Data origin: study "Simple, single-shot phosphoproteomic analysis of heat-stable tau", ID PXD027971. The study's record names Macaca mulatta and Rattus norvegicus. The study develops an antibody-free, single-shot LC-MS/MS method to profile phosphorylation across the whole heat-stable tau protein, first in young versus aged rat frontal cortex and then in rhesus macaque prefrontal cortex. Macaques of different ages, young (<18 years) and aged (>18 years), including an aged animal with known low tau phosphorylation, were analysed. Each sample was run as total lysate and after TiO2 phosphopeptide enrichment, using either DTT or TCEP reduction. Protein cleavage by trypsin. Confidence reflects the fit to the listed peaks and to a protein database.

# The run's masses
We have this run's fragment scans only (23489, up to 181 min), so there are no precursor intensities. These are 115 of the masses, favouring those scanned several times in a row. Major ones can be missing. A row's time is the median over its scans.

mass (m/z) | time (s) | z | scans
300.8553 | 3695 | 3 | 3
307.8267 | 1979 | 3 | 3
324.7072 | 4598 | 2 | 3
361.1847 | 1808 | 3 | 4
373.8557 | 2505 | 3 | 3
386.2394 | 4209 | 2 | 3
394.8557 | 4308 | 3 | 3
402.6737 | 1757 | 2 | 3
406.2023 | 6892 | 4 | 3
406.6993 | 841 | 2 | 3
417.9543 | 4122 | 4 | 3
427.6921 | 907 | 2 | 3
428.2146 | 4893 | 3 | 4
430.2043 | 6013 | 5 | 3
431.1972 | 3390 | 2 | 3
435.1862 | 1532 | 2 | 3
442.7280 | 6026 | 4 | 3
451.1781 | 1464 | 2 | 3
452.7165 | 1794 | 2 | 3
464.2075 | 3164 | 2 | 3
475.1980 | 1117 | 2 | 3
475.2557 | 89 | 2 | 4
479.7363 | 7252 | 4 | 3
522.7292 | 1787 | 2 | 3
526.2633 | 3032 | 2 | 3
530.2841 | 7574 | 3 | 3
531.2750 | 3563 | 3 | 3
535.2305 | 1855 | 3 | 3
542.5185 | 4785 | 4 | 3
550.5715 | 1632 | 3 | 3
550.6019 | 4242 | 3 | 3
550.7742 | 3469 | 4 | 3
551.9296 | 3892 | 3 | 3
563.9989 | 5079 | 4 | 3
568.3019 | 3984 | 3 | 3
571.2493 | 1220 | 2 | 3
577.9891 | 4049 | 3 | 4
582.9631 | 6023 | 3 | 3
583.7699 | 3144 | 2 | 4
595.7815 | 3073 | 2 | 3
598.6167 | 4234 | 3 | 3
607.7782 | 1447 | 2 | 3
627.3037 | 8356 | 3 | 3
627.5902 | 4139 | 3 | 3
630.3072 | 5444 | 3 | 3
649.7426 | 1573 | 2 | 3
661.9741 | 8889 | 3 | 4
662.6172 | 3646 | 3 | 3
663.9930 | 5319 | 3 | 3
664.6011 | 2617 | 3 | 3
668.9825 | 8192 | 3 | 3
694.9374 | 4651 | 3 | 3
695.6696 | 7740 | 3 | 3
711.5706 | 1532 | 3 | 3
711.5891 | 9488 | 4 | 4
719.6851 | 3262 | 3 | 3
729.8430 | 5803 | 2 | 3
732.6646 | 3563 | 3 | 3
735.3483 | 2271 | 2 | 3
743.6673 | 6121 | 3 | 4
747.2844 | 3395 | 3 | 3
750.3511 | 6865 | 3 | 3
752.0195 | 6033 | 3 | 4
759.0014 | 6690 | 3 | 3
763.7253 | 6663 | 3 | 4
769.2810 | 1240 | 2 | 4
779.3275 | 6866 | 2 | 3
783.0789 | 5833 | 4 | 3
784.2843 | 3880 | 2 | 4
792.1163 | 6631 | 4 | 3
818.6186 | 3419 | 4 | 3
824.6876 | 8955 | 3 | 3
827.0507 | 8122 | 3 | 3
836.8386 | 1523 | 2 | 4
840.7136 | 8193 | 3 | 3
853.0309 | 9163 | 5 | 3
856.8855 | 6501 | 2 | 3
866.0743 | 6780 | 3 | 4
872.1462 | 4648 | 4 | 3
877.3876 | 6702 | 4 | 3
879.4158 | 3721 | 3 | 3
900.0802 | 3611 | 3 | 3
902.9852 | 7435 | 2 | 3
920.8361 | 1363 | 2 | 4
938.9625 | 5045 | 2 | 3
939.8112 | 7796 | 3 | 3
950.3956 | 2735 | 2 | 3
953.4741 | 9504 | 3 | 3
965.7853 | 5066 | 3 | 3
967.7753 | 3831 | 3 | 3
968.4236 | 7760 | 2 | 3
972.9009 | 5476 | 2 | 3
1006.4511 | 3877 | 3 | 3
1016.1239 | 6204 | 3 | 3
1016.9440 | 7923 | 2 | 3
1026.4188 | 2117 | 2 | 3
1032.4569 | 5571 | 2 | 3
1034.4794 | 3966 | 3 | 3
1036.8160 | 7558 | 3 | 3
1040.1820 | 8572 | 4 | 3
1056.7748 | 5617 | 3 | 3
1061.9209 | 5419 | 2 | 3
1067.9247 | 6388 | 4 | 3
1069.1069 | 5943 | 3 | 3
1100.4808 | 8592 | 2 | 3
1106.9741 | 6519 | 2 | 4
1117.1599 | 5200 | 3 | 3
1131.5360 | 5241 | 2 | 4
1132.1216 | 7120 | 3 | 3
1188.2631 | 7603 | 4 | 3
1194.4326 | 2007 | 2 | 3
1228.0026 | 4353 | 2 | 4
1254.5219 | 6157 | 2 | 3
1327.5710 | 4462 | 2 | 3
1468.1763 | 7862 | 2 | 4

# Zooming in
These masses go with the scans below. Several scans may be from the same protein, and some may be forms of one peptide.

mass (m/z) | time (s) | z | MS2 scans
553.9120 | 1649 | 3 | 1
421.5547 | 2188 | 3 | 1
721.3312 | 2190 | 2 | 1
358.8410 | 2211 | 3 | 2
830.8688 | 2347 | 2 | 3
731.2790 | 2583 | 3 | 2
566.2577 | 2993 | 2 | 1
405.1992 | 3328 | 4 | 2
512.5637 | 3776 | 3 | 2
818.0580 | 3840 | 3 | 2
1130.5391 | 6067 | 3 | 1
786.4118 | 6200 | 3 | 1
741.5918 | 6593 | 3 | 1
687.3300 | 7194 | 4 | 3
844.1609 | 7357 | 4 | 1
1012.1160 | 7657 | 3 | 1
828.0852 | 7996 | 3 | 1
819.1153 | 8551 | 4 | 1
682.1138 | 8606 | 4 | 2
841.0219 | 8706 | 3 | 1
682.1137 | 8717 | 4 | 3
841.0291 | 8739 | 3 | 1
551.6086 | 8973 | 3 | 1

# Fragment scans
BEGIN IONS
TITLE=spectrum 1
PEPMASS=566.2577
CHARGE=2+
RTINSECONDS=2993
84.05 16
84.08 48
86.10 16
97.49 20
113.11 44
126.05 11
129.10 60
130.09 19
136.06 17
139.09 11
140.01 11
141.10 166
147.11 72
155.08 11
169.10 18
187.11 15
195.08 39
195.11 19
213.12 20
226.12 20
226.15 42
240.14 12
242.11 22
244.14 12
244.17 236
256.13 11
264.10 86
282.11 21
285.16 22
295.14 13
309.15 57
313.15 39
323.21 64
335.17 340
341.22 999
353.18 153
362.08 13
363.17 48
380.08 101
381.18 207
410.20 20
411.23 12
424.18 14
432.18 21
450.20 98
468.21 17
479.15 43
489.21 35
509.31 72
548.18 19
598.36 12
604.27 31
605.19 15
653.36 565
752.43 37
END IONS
Peaks accounted for: 147.11 (y1), 244.17 (y2), 341.22 (y3), 509.31 (y5), 653.36 (y7), 752.43 (y8), 380.08 (b3), 479.15 (b4), 129.10 (y1-H2O), 130.09 (y1-NH3), 226.15 (y2-H2O), 323.21 (y3-H2O), 411.23 (y9-H2O^2), 195.08 (b2-H3PO4), 282.11 (b3-H3PO4), 381.18 (b4-H3PO4), 468.21 (b5-H3PO4), 548.18 (b5-H2O), 605.19 (b6-H2O), 84.05 (a1), 141.10 (PA-CO internal), 155.08 (GP internal), 169.10 (PA internal), 187.11 (SV internal), 195.11 (PP internal), 226.12 (GPA internal), 242.11 (SGP internal), 313.15 (SGPA internal), 84.08 (Imm-K-NH3)
Assignment: [Gln->pyro-Glu]-QT[Phospho]SVSGPAPPK
Estimated confidence: 60%
Other possibilities: [Gln->pyro-Glu]-QTS[Phospho]VSGPAPPK, 40%
The peaks do not settle the modification site.

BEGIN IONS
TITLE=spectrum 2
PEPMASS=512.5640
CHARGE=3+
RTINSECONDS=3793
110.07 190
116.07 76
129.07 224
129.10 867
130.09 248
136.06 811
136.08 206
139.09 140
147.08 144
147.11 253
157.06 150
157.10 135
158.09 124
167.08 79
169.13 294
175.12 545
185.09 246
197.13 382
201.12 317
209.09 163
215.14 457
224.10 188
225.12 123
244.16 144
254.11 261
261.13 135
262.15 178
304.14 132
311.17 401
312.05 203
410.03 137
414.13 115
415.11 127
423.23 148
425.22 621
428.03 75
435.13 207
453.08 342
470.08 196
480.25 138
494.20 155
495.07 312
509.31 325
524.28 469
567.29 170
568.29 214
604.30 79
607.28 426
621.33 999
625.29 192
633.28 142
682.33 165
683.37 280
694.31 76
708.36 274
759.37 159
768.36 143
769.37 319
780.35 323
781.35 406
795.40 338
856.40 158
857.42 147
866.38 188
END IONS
Peaks accounted for: 175.12 (y1), 262.15 (y2), 425.22 (y3), 524.28 (y4), 621.33 (y5), 311.17 (y5^2), 708.36 (y6), 795.40 (y7), 158.09 (y1-NH3), 604.30 (y5-NH3), 136.08 (Imm-Y)
Assignment: STSQGS[Phospho]ISSPVYSR
Estimated confidence: 30%
Other possibilities: S[Phospho]TSQGSISSPVYSR, 25%; STS[Phospho]QGSISSPVYSR, 25%; ST[Phospho]SQGSISSPVYSR, 20%
The peaks do not settle the modification site.

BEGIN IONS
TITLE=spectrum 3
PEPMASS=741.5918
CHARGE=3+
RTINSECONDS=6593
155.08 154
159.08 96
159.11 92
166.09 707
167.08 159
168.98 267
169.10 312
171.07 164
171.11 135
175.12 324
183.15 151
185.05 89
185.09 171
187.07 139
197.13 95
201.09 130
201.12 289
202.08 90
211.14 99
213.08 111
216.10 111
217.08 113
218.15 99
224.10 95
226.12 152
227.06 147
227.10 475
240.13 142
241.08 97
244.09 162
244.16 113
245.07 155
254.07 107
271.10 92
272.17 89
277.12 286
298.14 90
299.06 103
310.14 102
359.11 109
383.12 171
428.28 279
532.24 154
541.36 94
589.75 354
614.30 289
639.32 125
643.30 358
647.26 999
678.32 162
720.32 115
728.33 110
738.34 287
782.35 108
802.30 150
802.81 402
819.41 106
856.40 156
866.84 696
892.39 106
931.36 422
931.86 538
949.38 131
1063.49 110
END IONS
Peaks accounted for: 166.09 (y1), 819.41 (b6), 1063.49 (b8), 532.24 (b8^2), 589.75 (b9^2), 647.26 (b10^2), 277.12 (y2-H2O)
Assignment: YREVRDEDDDWS[Phospho]S[Phospho]DEF
Estimated confidence: 75%
Other possibilities: another sequence or form, 25%

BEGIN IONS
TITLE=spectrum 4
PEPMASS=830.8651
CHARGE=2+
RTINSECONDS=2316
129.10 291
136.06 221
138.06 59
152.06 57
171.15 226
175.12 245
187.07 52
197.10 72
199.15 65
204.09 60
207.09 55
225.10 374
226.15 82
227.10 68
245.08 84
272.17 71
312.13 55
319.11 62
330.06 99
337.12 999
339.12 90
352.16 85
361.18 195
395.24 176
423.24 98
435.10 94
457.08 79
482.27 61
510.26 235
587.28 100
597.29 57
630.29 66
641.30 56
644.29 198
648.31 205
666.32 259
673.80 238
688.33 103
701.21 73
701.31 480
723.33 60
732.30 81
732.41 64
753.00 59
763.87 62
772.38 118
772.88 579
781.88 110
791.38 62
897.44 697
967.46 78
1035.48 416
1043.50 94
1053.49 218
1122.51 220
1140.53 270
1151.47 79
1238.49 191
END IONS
Peaks accounted for: 175.12 (y1), 361.18 (y3), 587.28 (y5), 644.29 (y6), 701.31 (y7), 897.44 (y9), 1151.47 (y11), 1238.49 (y12), 199.15 (b2), 423.24 (b4), 510.26 (b5), 597.29 (b6), 1053.49 (y11-H3PO4), 1140.53 (y12-H3PO4), 666.32 (b7-H3PO4), 630.29 (b14-H3PO4^2), 171.15 (a2), 395.24 (a4), 482.27 (a5), 781.88 (parent-H3PO4^2), 312.13 (SHS internal)
Assignment: VVSHSSS[Phospho]PVGGPEGER
Estimated confidence: 90%

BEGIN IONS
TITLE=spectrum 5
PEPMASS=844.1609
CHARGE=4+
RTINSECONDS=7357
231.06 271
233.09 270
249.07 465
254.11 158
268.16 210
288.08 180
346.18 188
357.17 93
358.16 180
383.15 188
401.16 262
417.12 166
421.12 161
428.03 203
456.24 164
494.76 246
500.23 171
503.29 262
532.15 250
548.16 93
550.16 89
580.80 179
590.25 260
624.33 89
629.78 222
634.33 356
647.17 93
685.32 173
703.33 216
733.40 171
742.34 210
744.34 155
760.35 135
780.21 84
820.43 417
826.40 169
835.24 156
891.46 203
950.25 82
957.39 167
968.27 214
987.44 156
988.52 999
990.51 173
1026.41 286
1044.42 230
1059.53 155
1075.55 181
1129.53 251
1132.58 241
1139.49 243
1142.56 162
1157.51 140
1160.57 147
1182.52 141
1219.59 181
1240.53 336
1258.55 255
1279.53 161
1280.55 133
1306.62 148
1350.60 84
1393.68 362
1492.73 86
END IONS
Peaks accounted for: 503.29 (y4), 634.33 (y5), 733.40 (y6), 820.43 (y7), 891.46 (y8), 988.52 (y9), 494.76 (y9^2), 1075.55 (y10), 1132.58 (y11), 1219.59 (y12), 1306.62 (y13), 1393.68 (y14), 1492.73 (y15), 957.39 (b9), 1044.42 (b10), 1157.51 (b11), 1258.55 (b12), 629.78 (b12^2), 1026.41 (b10-H2O), 1059.53 (b11-H3PO4), 1139.49 (b11-H2O), 1160.57 (b12-H3PO4), 1240.53 (b12-H2O), 580.80 (b12-H3PO4^2), 233.09 (MT internal), 268.16 (PVA internal), 357.17 (APTS internal), 456.24 (PTSAV internal)
Assignment: KLS[Phospho]TTGSSDSITPVAPTSAVSSSGSPASVMTNIR
Estimated confidence: 25%
Other possibilities: KLSTTGS[Phospho]SDSITPVAPTSAVSSSGSPASVMTNIR, 20%; KLST[Phospho]TGSSDSITPVAPTSAVSSSGSPASVMTNIR, 15%; KLSTT[Phospho]GSSDSITPVAPTSAVSSSGSPASVMTNIR, 15%; another sequence or form, 25%
The peaks do not settle the modification site.

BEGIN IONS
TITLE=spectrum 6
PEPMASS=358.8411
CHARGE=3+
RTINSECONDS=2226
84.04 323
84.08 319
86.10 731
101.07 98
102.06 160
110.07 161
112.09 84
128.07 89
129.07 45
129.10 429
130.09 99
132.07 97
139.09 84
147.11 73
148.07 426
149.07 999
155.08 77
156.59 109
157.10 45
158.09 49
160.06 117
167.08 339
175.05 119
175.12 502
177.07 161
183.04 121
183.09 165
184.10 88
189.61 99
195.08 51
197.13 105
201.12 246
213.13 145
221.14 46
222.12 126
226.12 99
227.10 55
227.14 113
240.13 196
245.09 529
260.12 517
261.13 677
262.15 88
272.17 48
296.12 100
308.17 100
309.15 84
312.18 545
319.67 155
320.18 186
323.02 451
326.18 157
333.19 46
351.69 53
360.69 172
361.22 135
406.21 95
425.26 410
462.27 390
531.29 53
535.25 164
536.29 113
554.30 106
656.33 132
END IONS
Peaks accounted for: 175.12 (y1), 312.18 (y2), 156.59 (y2^2), 425.26 (y3), 213.13 (y3^2), 554.30 (y4), 326.18 (y5^2), 158.09 (y1-NH3), 360.69 (y6-H3PO4^2), 240.13 (b2-NH3), 101.07 (a1), 84.04 (Imm-E-H2O), 84.08 (Imm-K-NH3), 86.10 (Imm-L/I), 102.06 (Imm-E), 110.07 (Imm-H), 112.09 (Imm-R-NH3)
Assignment: QKS[Phospho]PEIHR
Estimated confidence: 99%

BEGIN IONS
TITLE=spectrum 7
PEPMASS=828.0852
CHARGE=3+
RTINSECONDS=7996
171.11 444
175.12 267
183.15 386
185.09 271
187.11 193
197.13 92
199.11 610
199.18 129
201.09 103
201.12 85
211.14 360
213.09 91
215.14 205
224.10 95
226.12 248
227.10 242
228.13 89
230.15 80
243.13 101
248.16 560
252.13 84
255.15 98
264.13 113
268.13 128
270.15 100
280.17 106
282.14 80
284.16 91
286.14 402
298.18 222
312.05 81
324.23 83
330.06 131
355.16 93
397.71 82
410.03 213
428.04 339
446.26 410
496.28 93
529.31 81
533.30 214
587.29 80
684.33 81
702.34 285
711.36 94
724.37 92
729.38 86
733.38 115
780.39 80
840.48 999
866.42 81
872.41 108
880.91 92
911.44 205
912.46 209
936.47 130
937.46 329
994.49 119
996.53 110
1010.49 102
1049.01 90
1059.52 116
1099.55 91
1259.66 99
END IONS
Peaks accounted for: 248.16 (y2), 446.26 (y4), 533.30 (y5), 840.48 (y8), 880.91 (y16^2), 937.46 (y17^2), 199.11 (b2), 286.14 (b3), 496.28 (b5), 230.15 (y2-H2O), 996.53 (y10-H3PO4), 268.13 (b3-H2O), 729.38 (b14-H2O^2), 171.11 (a2), 264.13 (PSP-H2O internal), 280.17 (SPL-H2O internal), 282.14 (PSP internal), 298.18 (SPL internal), 324.23 (PLI internal)
Assignment: TPSPLILEGTIEHSS[Phospho]PPLSPTTK
Estimated confidence: 65%
Other possibilities: TPSPLILEGTIEHS[Phospho]SPPLSPTTK, 25%
The peaks do not settle the modification site.

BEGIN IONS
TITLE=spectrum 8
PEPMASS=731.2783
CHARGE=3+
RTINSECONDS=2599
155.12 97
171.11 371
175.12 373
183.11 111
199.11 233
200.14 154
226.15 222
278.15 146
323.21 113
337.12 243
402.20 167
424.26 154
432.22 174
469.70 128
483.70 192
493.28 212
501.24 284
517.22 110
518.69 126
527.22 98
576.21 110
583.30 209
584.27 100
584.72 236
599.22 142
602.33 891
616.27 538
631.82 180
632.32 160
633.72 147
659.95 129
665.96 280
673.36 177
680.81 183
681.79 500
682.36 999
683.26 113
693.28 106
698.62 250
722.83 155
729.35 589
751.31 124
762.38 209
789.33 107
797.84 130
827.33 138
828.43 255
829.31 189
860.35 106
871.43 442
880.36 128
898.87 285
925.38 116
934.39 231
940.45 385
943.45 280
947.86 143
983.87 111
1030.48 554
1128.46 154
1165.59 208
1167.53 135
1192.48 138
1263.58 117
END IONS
Peaks accounted for: 175.12 (y1), 432.22 (y3), 599.22 (y4), 827.33 (y6), 1128.46 (y9), 200.14 (b2), 402.20 (b4), 517.22 (b5), 576.21 (b10^2), 633.72 (b11^2), 683.26 (b12^2), 501.24 (y4-H3PO4), 616.27 (y5-H3PO4), 729.35 (y6-H3PO4), 828.43 (y7-H3PO4), 943.45 (y8-H3PO4), 1030.48 (y9-H3PO4), 1167.53 (y10-H3PO4), 584.27 (y10-H3PO4^2), 789.33 (y13-H3PO4^2), 829.31 (y13-H2O^2), 947.86 (y16-H3PO4^2), 183.11 (b2-NH3), 483.70 (b9-H3PO4^2), 527.22 (b10-H3PO4^2), 584.72 (b11-H3PO4^2), 698.62 (parent-H3PO4^3)
Assignment: KASDDS[Phospho]NEHSDVIDS[Phospho]QER
Estimated confidence: 98%

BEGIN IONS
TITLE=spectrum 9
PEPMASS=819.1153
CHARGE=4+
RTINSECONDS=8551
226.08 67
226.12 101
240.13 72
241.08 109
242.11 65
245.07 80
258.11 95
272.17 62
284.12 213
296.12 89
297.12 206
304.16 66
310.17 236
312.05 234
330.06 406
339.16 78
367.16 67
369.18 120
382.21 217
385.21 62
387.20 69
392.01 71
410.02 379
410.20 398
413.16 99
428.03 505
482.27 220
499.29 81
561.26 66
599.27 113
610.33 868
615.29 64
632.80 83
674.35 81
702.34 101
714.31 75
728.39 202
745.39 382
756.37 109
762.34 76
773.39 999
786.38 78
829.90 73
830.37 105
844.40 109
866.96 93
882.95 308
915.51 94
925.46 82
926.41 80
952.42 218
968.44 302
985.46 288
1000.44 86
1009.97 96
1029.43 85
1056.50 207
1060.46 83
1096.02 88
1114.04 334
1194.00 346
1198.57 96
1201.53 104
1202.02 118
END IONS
Peaks accounted for: 310.17 (y2), 369.18 (b3), 482.27 (b4), 610.33 (b5), 773.39 (b6), 387.20 (b6^2), 985.46 (b8), 1056.50 (b9), 561.26 (y10-H3PO4^2), 829.90 (y15-H3PO4^2), 1201.53 (y22-H3PO4^2), 756.37 (b6-NH3), 968.44 (b8-NH3), 745.39 (a6), 284.12 (PDA internal)
Assignment: RPDIQYPDATDEDITSHVES[Phospho]EELNGAYK picked at isotope +1
Estimated confidence: 55%
Other possibilities: RPDIQYPDATDEDITS[Phospho]HVESEELNGAYK picked at isotope +1, 15%; RPDIQYPDATDEDIT[Phospho]SHVESEELNGAYK picked at isotope +1, 10%; RPDIQYPDAT[Phospho]DEDITSHVESEELN[Deamidated]GAYK, 5%; another sequence or form, 15%

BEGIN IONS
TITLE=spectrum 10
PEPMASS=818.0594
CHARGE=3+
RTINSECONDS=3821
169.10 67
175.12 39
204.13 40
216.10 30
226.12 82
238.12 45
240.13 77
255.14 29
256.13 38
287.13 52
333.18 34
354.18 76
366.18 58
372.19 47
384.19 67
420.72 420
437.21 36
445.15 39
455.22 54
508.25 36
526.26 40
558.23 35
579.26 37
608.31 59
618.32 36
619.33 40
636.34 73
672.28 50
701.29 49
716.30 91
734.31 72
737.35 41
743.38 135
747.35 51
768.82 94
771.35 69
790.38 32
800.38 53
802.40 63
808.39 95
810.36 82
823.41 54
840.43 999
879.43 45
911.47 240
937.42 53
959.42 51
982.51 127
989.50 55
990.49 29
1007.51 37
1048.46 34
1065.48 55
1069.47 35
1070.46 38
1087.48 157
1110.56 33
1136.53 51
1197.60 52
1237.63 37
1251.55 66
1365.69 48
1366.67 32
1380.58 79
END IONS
Peaks accounted for: 175.12 (y1), 743.38 (y7), 372.19 (y7^2), 840.43 (y8), 420.72 (y8^2), 911.47 (y9), 982.51 (y10), 1110.56 (y11), 1197.60 (y12), 1365.69 (y14), 734.31 (b7), 959.42 (b9), 1087.48 (b10), 823.41 (y8-NH3), 802.40 (y16-H2O^2), 558.23 (b5-H2O), 636.34 (b7-H3PO4), 716.30 (b7-H2O), 989.50 (b10-H3PO4), 1069.47 (b10-H2O), 169.10 (AP internal), 216.10 (SQ internal), 226.12 (PQ internal), 238.12 (SAP-H2O internal), 240.13 (AAP internal), 256.13 (SAP internal), 287.13 (ASQ internal), 354.18 (PQQ internal), 384.19 (SAPQ internal), 455.22 (PASQA internal), 526.26 (PASQAA internal)
Assignment: LPSPT[Phospho]SAPQQPASQAAPPTQGQGR
Estimated confidence: 40%
Other possibilities: LPS[Phospho]PTSAPQQPASQAAPPTQGQGR, 25%; LPSPTS[Phospho]APQQPASQAAPPTQGQGR, 20%
The peaks do not settle the modification site.

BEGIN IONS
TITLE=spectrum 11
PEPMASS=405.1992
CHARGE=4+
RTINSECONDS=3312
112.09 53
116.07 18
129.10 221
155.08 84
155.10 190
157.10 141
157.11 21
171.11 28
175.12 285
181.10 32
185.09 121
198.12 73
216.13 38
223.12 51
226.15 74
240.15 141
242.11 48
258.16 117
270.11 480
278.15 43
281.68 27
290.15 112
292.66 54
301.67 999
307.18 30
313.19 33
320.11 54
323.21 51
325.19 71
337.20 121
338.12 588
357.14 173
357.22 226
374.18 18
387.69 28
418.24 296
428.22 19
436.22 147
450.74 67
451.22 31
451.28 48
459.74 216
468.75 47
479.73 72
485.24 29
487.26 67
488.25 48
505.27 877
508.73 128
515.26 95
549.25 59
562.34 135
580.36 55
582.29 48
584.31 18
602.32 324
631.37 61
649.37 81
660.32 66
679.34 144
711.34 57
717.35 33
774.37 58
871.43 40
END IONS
Peaks accounted for: 175.12 (y1), 290.15 (y2), 660.32 (y6), 374.18 (y7^2), 717.35 (y14^2), 185.09 (b2), 871.43 (b9), 157.11 (y1-H2O), 278.15 (y5-H2O^2), 157.10 (a2), 112.09 (Imm-R-NH3)
Assignment: SPSVQIDSGSSVPSDR
Estimated confidence: 90%

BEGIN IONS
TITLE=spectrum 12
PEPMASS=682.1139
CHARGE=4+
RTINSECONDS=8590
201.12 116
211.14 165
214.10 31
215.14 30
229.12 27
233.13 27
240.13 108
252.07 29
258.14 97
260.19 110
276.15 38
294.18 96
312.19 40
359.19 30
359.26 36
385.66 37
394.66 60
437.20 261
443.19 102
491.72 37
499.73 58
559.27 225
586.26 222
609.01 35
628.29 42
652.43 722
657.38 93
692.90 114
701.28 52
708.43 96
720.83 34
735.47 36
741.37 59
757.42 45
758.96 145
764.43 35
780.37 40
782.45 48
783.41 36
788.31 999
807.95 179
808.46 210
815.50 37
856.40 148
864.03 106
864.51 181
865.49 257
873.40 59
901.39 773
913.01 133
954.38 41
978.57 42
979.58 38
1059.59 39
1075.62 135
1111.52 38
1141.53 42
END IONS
Peaks accounted for: 260.19 (y2), 359.26 (y3), 652.43 (y6), 657.38 (y11^2), 692.90 (y12^2), 757.42 (y13^2), 807.95 (y14^2), 913.01 (y16^2), 609.01 (y16^3), 788.31 (b7), 394.66 (b7^2), 901.39 (b8), 499.73 (b9^2), 1111.52 (b10), 735.47 (y7-H3PO4), 708.43 (y13-H3PO4^2), 758.96 (y14-H3PO4^2), 815.50 (y15-H3PO4^2), 864.03 (y16-H3PO4^2), 385.66 (b7-H2O^2), 873.40 (a8), 201.12 (DL-CO internal), 211.14 (LP internal), 215.14 (LT internal), 229.12 (DL internal), 294.18 (PPV internal), 312.19 (PLT internal), 808.46 (y14^2 isotope)
Assignment: SN[Deamidated]GREQDLPLTEAVRPKT[Phospho]PPVVIK
Estimated confidence: 85%
Other possibilities: another sequence or form, 15%

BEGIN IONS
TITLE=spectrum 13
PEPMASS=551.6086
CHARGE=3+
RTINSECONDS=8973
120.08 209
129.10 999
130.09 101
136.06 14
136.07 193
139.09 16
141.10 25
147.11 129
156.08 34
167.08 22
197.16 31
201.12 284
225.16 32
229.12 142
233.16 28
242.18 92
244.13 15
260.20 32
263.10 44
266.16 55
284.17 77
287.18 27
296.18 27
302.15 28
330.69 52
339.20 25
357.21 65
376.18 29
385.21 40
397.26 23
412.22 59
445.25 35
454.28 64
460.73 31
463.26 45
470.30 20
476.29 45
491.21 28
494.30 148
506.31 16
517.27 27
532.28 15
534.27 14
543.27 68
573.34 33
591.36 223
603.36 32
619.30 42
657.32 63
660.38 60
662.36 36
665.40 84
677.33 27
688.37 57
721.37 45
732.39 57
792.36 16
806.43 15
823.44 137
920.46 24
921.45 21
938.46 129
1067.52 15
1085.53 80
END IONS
Peaks accounted for: 147.11 (y1), 284.17 (y2), 397.26 (y3), 494.30 (y4), 591.36 (y5), 296.18 (y5^2), 242.18 (b2), 357.21 (b3), 470.30 (b4), 732.39 (b6), 129.10 (y1-H2O), 130.09 (y1-NH3), 266.16 (y2-H2O), 476.29 (y4-H2O), 660.38 (y6-H3PO4), 330.69 (y6-H3PO4^2), 823.44 (y7-H3PO4), 412.22 (y7-H3PO4^2), 938.46 (y8-H3PO4), 1085.53 (y9-H3PO4), 543.27 (y9-H3PO4^2), 657.32 (y11-H3PO4^2), 721.37 (y12-H3PO4^2), 225.16 (b2-NH3), 339.20 (b3-H2O), 201.12 (DL-CO internal), 229.12 (DL internal), 244.13 (KD internal), 263.10 (FD internal), 376.18 (DLF internal), 445.25 (PPLH internal), 491.21 (DLFD internal), 120.08 (Imm-F), 136.07 (Imm-Y)
Assignment: LKDLFDYS[Phospho]PPLHK
Estimated confidence: 99%

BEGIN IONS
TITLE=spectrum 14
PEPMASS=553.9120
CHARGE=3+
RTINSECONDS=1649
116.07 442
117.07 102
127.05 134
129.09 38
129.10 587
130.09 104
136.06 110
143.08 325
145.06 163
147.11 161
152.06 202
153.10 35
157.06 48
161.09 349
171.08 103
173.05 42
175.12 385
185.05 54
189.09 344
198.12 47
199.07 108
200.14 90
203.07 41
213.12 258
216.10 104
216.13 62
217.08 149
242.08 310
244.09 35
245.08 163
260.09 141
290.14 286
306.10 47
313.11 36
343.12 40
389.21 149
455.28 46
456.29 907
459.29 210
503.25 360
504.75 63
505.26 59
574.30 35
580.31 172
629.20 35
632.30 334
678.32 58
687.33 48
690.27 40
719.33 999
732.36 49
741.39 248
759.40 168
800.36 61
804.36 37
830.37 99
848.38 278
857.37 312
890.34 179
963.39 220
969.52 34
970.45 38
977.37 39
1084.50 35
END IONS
Peaks accounted for: 147.11 (y1), 459.29 (y4), 800.36 (y7), 857.37 (y8), 970.45 (y9), 1084.50 (y10), 189.09 (b2), 690.27 (b7), 129.10 (y1-H2O), 130.09 (y1-NH3), 759.40 (y8-H3PO4), 687.33 (y14-H3PO4^2), 171.08 (b2-H2O), 343.12 (b4-H2O), 161.09 (a2), 830.37 (parent^2)
Assignment: STGDSQNLGSSS[Phospho]PSKK
Estimated confidence: 55%
Other possibilities: STGDSQNLGS[Phospho]SSPSKK, 15%; STGDSQNLGSS[Phospho]SPSKK, 15%
The peaks do not settle the modification site.

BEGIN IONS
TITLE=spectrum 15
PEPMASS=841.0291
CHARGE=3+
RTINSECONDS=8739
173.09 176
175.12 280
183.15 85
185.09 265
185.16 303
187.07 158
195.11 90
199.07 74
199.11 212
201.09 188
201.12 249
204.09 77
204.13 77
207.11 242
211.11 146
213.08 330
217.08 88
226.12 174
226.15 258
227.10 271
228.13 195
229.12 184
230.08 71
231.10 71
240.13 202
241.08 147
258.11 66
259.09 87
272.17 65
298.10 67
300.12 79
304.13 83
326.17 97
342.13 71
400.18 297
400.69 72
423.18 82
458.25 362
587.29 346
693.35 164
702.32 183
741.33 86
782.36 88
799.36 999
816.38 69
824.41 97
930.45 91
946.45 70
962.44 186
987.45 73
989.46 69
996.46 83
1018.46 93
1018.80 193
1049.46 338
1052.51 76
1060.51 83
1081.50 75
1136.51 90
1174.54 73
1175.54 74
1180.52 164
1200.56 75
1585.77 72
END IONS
Peaks accounted for: 175.12 (y1), 458.25 (y3), 587.29 (y4), 702.32 (y5), 799.36 (y6), 400.18 (y6^2), 962.44 (y7), 1049.46 (y8), 1136.51 (y9), 304.13 (b3-H3PO4), 930.45 (b8-H3PO4), 342.13 (PDE internal)
Assignment: S[Phospho]FSVERELQDNSSYPDEPWR
Estimated confidence: 45%
Other possibilities: SFS[Phospho]VERELQDNSSYPDEPWR, 40%; another sequence or form, 15%
The peaks do not settle the modification site.

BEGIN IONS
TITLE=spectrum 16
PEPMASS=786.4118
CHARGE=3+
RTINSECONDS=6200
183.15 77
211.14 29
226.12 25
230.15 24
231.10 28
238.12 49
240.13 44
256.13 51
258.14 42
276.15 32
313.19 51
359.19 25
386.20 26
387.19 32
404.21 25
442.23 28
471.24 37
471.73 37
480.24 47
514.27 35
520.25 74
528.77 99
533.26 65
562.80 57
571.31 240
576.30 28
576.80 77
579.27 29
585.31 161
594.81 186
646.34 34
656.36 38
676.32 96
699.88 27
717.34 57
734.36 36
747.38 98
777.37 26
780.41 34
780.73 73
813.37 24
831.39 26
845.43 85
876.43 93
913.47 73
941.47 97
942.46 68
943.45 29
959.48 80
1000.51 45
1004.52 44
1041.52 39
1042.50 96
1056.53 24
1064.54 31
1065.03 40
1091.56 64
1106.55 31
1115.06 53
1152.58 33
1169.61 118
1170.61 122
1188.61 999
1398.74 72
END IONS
Peaks accounted for: 1004.52 (y8), 1188.61 (y10), 594.81 (y10^2), 942.46 (b7), 471.73 (b7^2), 1041.52 (b8), 1169.61 (b9), 585.31 (b9^2), 1170.61 (y10-H2O), 1398.74 (y12-NH3), 699.88 (y12-NH3^2), 1152.58 (b9-NH3), 576.30 (b9-H2O^2), 576.80 (b9-NH3^2), 780.41 (parent-H2O^3), 780.73 (parent-NH3^3), 230.15 (TK internal), 471.24 (ELID internal)
Assignment: IWYYSTKVQLAELIDC[Carbamidomethyl]LNK
Estimated confidence: 35%
Other possibilities: another sequence or form, 65%

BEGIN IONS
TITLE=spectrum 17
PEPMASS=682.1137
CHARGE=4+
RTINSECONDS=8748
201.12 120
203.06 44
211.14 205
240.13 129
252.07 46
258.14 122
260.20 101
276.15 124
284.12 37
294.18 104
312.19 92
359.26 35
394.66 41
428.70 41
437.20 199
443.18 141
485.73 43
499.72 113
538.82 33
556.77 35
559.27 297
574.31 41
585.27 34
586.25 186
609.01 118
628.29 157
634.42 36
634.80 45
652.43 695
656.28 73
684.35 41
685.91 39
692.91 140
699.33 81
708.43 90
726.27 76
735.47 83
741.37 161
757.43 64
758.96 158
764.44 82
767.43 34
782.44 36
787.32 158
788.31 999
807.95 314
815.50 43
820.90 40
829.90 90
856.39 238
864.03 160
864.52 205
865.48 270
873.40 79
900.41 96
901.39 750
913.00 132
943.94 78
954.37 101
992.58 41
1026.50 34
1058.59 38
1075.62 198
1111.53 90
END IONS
The same precursor as scan 12, but 3 min later. Shared peaks include that scan's y2, y3, y6, y12^2, y13^2, y14^2, y16^2 and y16^3.
Peaks accounted for: 260.20 (y2), 359.26 (y3), 652.43 (y6), 1058.59 (y9), 692.91 (y12^2), 757.43 (y13^2), 807.95 (y14^2), 913.00 (y16^2), 609.01 (y16^3), 203.06 (b2), 788.31 (b7), 394.66 (b7^2), 901.39 (b8), 499.72 (b9^2), 1111.53 (b10), 735.47 (y7-H3PO4), 708.43 (y13-H3PO4^2), 758.96 (y14-H3PO4^2), 815.50 (y15-H3PO4^2), 864.03 (y16-H3PO4^2), 873.40 (a8), 211.14 (LP internal), 294.18 (PPV internal), 312.19 (PLT internal)
Assignment: SN[Deamidated]GREQDLPLTEAVRPKT[Phospho]PPVVIK
Estimated confidence: 90%

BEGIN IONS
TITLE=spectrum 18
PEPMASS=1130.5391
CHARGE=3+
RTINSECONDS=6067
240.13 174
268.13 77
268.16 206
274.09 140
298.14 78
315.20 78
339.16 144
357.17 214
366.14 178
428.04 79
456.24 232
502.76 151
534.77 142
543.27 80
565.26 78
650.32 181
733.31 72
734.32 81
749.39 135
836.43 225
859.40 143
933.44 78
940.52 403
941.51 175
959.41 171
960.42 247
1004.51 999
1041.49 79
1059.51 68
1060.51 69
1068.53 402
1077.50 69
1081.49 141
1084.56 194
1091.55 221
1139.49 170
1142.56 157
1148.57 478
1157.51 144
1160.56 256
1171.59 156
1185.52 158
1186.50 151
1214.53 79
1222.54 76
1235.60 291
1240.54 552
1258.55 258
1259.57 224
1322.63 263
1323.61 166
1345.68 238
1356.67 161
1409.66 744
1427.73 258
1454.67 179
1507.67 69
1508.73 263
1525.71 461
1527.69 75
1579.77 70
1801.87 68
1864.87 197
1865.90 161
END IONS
Peaks accounted for: 650.32 (y5), 749.39 (y6), 836.43 (y7), 1004.51 (y9), 502.76 (y9^2), 1091.55 (y10), 1148.57 (y11), 1235.60 (y12), 1322.63 (y13), 1409.66 (y14), 1508.73 (y15), 1579.77 (y16), 1864.87 (y19), 1157.51 (b11), 1258.55 (b12), 1454.67 (b14), 1525.71 (b15), 940.52 (y9-CH4SO), 859.40 (b9-H3PO4), 1059.51 (b11-H3PO4), 1139.49 (b11-H2O), 1160.56 (b12-H3PO4), 1240.54 (b12-H2O), 1427.73 (b15-H3PO4), 1507.67 (b15-H2O), 268.16 (PVA internal), 357.17 (APTS internal), 456.24 (PTSAV internal), 1060.51 (b11-H3PO4 isotope)
Assignment: KLS[Phospho]TTGSSDSITPVAPTSAVSSSGSPASVM[Oxidation]TNIR
Estimated confidence: 25%
Other possibilities: KLSTTGS[Phospho]SDSITPVAPTSAVSSSGSPASVM[Oxidation]TNIR, 20%; KLSTTGSS[Phospho]DSITPVAPTSAVSSSGSPASVM[Oxidation]TNIR, 15%; KLST[Phospho]TGSSDSITPVAPTSAVSSSGSPASVM[Oxidation]TNIR, 15%; another sequence or form, 25%
The peaks do not settle the modification site.

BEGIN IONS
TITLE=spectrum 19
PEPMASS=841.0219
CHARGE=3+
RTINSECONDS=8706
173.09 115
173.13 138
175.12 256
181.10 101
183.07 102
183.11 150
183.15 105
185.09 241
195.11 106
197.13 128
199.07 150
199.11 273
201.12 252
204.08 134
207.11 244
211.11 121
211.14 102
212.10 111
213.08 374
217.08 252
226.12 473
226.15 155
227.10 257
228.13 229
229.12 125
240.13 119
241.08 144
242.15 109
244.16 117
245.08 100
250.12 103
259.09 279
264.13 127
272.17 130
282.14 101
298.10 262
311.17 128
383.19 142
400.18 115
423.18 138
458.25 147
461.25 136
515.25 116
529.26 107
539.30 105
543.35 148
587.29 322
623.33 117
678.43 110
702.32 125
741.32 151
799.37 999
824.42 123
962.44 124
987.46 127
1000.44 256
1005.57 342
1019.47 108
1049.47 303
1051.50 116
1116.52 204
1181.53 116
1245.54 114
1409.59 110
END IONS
Peaks accounted for: 175.12 (y1), 458.25 (y3), 587.29 (y4), 702.32 (y5), 799.37 (y6), 400.18 (y6^2), 962.44 (y7), 1049.47 (y8)
Assignment: S[Phospho]FSVERELQDNSSYPDEPWR
Estimated confidence: 50%
Other possibilities: SFS[Phospho]VERELQDNSSYPDEPWR, 30%; SFSVERELQDNS[Phospho]SYPDEPWR, 5%
The peaks do not settle the modification site.

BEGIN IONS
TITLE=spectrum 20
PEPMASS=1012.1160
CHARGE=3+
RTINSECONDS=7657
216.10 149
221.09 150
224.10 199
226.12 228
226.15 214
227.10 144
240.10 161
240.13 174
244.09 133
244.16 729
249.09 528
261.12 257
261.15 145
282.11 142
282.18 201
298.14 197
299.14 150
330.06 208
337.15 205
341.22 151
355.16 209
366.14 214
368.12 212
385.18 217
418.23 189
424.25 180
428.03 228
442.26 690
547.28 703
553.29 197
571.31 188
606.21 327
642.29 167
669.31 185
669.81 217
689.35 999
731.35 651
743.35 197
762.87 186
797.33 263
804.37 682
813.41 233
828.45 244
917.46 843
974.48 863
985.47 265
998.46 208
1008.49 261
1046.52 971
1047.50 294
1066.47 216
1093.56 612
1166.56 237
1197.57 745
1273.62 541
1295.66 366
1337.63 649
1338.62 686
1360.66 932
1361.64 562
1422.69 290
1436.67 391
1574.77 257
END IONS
Peaks accounted for: 418.23 (y3), 547.28 (y4), 689.35 (y6), 804.37 (y7), 917.46 (y8), 1046.52 (y9), 1273.62 (y11), 1360.66 (y12), 1574.77 (y14), 249.09 (b2), 606.21 (b5), 1008.49 (y19-H3PO4^2), 221.09 (a2), 368.12 (SLS[Phospho] internal)
Assignment: M[Oxidation]TNNEDSLS[Phospho]PTSSTLSNLELDAAEKDR
Estimated confidence: 50%
Other possibilities: M[Oxidation]TNNEDSLSPTSS[Phospho]TLSNLELDAAEKDR, 15%; M[Oxidation]TNNEDSLSPTS[Phospho]STLSNLELDAAEKDR, 10%; M[Oxidation]TNNEDSLSPT[Phospho]SSTLSNLELDAAEKDR, 10%; another sequence or form, 15%
The peaks do not settle the modification site.

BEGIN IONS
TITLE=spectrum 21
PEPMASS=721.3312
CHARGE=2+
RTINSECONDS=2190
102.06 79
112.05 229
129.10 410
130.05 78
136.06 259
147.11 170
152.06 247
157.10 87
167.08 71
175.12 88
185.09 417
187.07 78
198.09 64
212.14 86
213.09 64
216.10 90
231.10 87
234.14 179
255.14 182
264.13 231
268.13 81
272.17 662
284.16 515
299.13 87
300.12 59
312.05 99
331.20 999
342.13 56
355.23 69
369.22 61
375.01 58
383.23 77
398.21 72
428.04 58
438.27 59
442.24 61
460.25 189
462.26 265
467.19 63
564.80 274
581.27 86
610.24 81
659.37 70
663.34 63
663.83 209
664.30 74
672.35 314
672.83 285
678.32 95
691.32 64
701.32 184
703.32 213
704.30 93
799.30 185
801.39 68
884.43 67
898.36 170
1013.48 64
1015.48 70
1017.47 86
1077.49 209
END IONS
Peaks accounted for: 147.11 (y1), 234.14 (y2), 331.20 (y3), 659.37 (y6), 216.10 (b2), 129.10 (y1-H2O), 564.80 (y10-H3PO4^2), 198.09 (b2-H2O), 299.13 (b3-H3PO4), 1013.48 (b9-H3PO4), 672.35 (parent-H3PO4^2), 102.06 (Imm-E)
Assignment: TNT[Phospho]EEKNTLPSK
Estimated confidence: 70%
Other possibilities: TNTEEKNT[Phospho]LPSK, 25%
The peaks do not settle the modification site.

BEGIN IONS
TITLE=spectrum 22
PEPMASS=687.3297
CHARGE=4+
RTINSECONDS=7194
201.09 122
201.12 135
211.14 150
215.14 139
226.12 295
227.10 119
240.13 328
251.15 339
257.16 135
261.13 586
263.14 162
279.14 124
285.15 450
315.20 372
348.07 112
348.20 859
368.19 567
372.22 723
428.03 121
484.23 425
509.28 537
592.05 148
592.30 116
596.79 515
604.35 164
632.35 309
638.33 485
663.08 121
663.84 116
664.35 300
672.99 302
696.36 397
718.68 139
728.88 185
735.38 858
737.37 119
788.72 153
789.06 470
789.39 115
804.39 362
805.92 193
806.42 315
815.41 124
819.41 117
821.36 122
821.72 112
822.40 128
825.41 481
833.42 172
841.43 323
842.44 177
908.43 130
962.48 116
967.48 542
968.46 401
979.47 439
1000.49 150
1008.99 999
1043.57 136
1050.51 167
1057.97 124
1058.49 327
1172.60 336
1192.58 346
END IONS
Peaks accounted for: 315.20 (y3), 372.22 (y4), 509.28 (y5), 638.33 (y6), 735.38 (y7), 368.19 (y7^2), 1057.97 (y19^2), 285.15 (b3), 632.35 (b6), 664.35 (b12^2), 728.88 (b13^2), 805.92 (b15^2), 841.43 (b16^2), 201.12 (y2-NH3), 804.39 (y8-H3PO4), 967.48 (y9-H3PO4), 484.23 (y9-H3PO4^2), 1192.58 (y12-H3PO4), 596.79 (y12-H3PO4^2), 1008.99 (y19-H3PO4^2), 257.16 (a3), 604.35 (a6), 211.14 (LP internal), 226.12 (PGA internal), 227.10 (EP internal), 251.15 (LH internal), 348.20 (PLH internal), 696.36 (PVRVED internal), 806.42 (b15^2 isotope)
Assignment: GNLPLHPVRVEDEPGAYS[Phospho]PEHGPAK
Estimated confidence: 99%

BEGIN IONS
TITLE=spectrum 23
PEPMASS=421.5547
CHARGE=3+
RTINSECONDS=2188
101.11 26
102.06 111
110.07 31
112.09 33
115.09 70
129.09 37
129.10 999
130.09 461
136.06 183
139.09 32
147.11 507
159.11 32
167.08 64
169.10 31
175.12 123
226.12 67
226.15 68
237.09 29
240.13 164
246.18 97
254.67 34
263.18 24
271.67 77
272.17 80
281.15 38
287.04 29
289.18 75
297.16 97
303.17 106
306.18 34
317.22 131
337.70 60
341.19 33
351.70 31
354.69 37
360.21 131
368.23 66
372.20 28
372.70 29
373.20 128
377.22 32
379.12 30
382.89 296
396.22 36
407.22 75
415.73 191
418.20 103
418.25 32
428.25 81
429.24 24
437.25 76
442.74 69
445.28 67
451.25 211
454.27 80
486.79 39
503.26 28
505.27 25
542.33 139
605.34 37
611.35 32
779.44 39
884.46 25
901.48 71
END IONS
Peaks accounted for: 147.11 (y1), 246.18 (y2), 317.22 (y3), 159.11 (y3^2), 445.28 (y4), 542.33 (y5), 271.67 (y5^2), 503.26 (y9^2), 129.10 (y1-H2O), 130.09 (y1-NH3), 428.25 (y4-NH3), 611.35 (y6-H3PO4), 306.18 (y6-H3PO4^2), 779.44 (y8-H3PO4), 454.27 (y9-H3PO4^2), 240.13 (b2-H2O), 368.23 (b3-H2O), 102.06 (a1), 297.16 (PQA internal), 396.22 (PQAV internal), 101.11 (Imm-K)
Assignment: EKKPAS[Phospho]PQAVK
Estimated confidence: 99%

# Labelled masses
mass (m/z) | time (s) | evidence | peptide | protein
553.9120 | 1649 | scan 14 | STGDSQNLGSSS[Phospho]PSKK (site uncertain) | Growth arrest-specific protein 7 (G7NIR5)
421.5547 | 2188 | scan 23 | EKKPAS[Phospho]PQAVK | GPRIN3
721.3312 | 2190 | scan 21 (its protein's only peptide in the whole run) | TNT[Phospho]EEKNTLPSK (site uncertain) | TMSB15B (rests on one peptide)
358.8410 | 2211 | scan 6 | QKS[Phospho]PEIHR | BCLAF1
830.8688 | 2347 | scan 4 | VVSHSSS[Phospho]PVGGPEGER | GPRIN3
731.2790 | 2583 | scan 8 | KASDDS[Phospho]NEHSDVIDS[Phospho]QER | SPP1
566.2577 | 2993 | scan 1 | [Gln->pyro-Glu]-QT[Phospho]SVSGPAPPK (site uncertain) | SYN1
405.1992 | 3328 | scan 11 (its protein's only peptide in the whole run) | SPSVQIDSGSSVPSDR | TEX55 (rests on one peptide)
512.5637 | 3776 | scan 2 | STSQGS[Phospho]ISSPVYSR (site uncertain) | ABLIM1
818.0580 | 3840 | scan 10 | LPSPT[Phospho]SAPQQPASQAAPPTQGQGR (site uncertain) | SYN1
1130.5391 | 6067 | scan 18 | KLS[Phospho]TTGSSDSITPVAPTSAVSSSGSPASVM[Oxidation]TNIR (only a guess) | TSC22D1, if the peptide is right
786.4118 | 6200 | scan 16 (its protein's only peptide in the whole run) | IWYYSTKVQLAELIDC[Carbamidomethyl]LNK (only a guess) | Nucleosome-remodeling factor subunit BPTF (G7NJB7), if the peptide is right (rests on one peptide)
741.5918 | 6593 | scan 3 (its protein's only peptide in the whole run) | YREVRDEDDDWS[Phospho]S[Phospho]DEF (uncertain) | GRINL1A, if the peptide is right (rests on one peptide)
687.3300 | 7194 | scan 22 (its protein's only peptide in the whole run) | GNLPLHPVRVEDEPGAYS[Phospho]PEHGPAK | SHISA9 (rests on one peptide)
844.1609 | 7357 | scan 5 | KLS[Phospho]TTGSSDSITPVAPTSAVSSSGSPASVMTNIR (only a guess) | TSC22D1, if the peptide is right
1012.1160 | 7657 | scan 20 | M[Oxidation]TNNEDSLS[Phospho]PTSSTLSNLELDAAEKDR (site uncertain) | MRTFB
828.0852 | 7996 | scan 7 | TPSPLILEGTIEHSS[Phospho]PPLSPTTK (site uncertain) | LSP1
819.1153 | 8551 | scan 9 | RPDIQYPDATDEDITSHVES[Phospho]EELNGAYK picked at isotope +1 (modification uncertain) | SPP1
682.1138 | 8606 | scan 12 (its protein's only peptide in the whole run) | SN[Deamidated]GREQDLPLTEAVRPKT[Phospho]PPVVIK | SYAP1 (rests on one peptide)
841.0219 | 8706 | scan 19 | S[Phospho]FSVERELQDNSSYPDEPWR (site uncertain) | REPS2
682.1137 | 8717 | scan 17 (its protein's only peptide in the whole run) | SN[Deamidated]GREQDLPLTEAVRPKT[Phospho]PPVVIK | SYAP1 (rests on one peptide)
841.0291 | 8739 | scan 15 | S[Phospho]FSVERELQDNSSYPDEPWR (site uncertain) | REPS2
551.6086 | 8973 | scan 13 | LKDLFDYS[Phospho]PPLHK | BCLAF1

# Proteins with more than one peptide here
- Scans 1 and 10: 2 peptides of Synapsin-1 (SYN1, H9EU66). These scans cover residues 508-531 and 566-576 of its 705 residues.
- Scans 4 and 23: 2 peptides of GPRIN family member 3 (GPRIN3, A0A5F7ZUZ2). These scans cover residues 208-223 and 537-547 of its 776 residues.
- Scans 6 and 13: 2 peptides of BCL2 associated transcription factor 1 (BCLAF1, H9G2F9). These scans cover residues 505-517 and 646-653 of its 921 residues.
- Scans 8 and 9: 2 peptides of Osteopontin isoform a (SPP1, F7F5M6). These scans cover residues 176-203 and 249-266 of its 314 residues.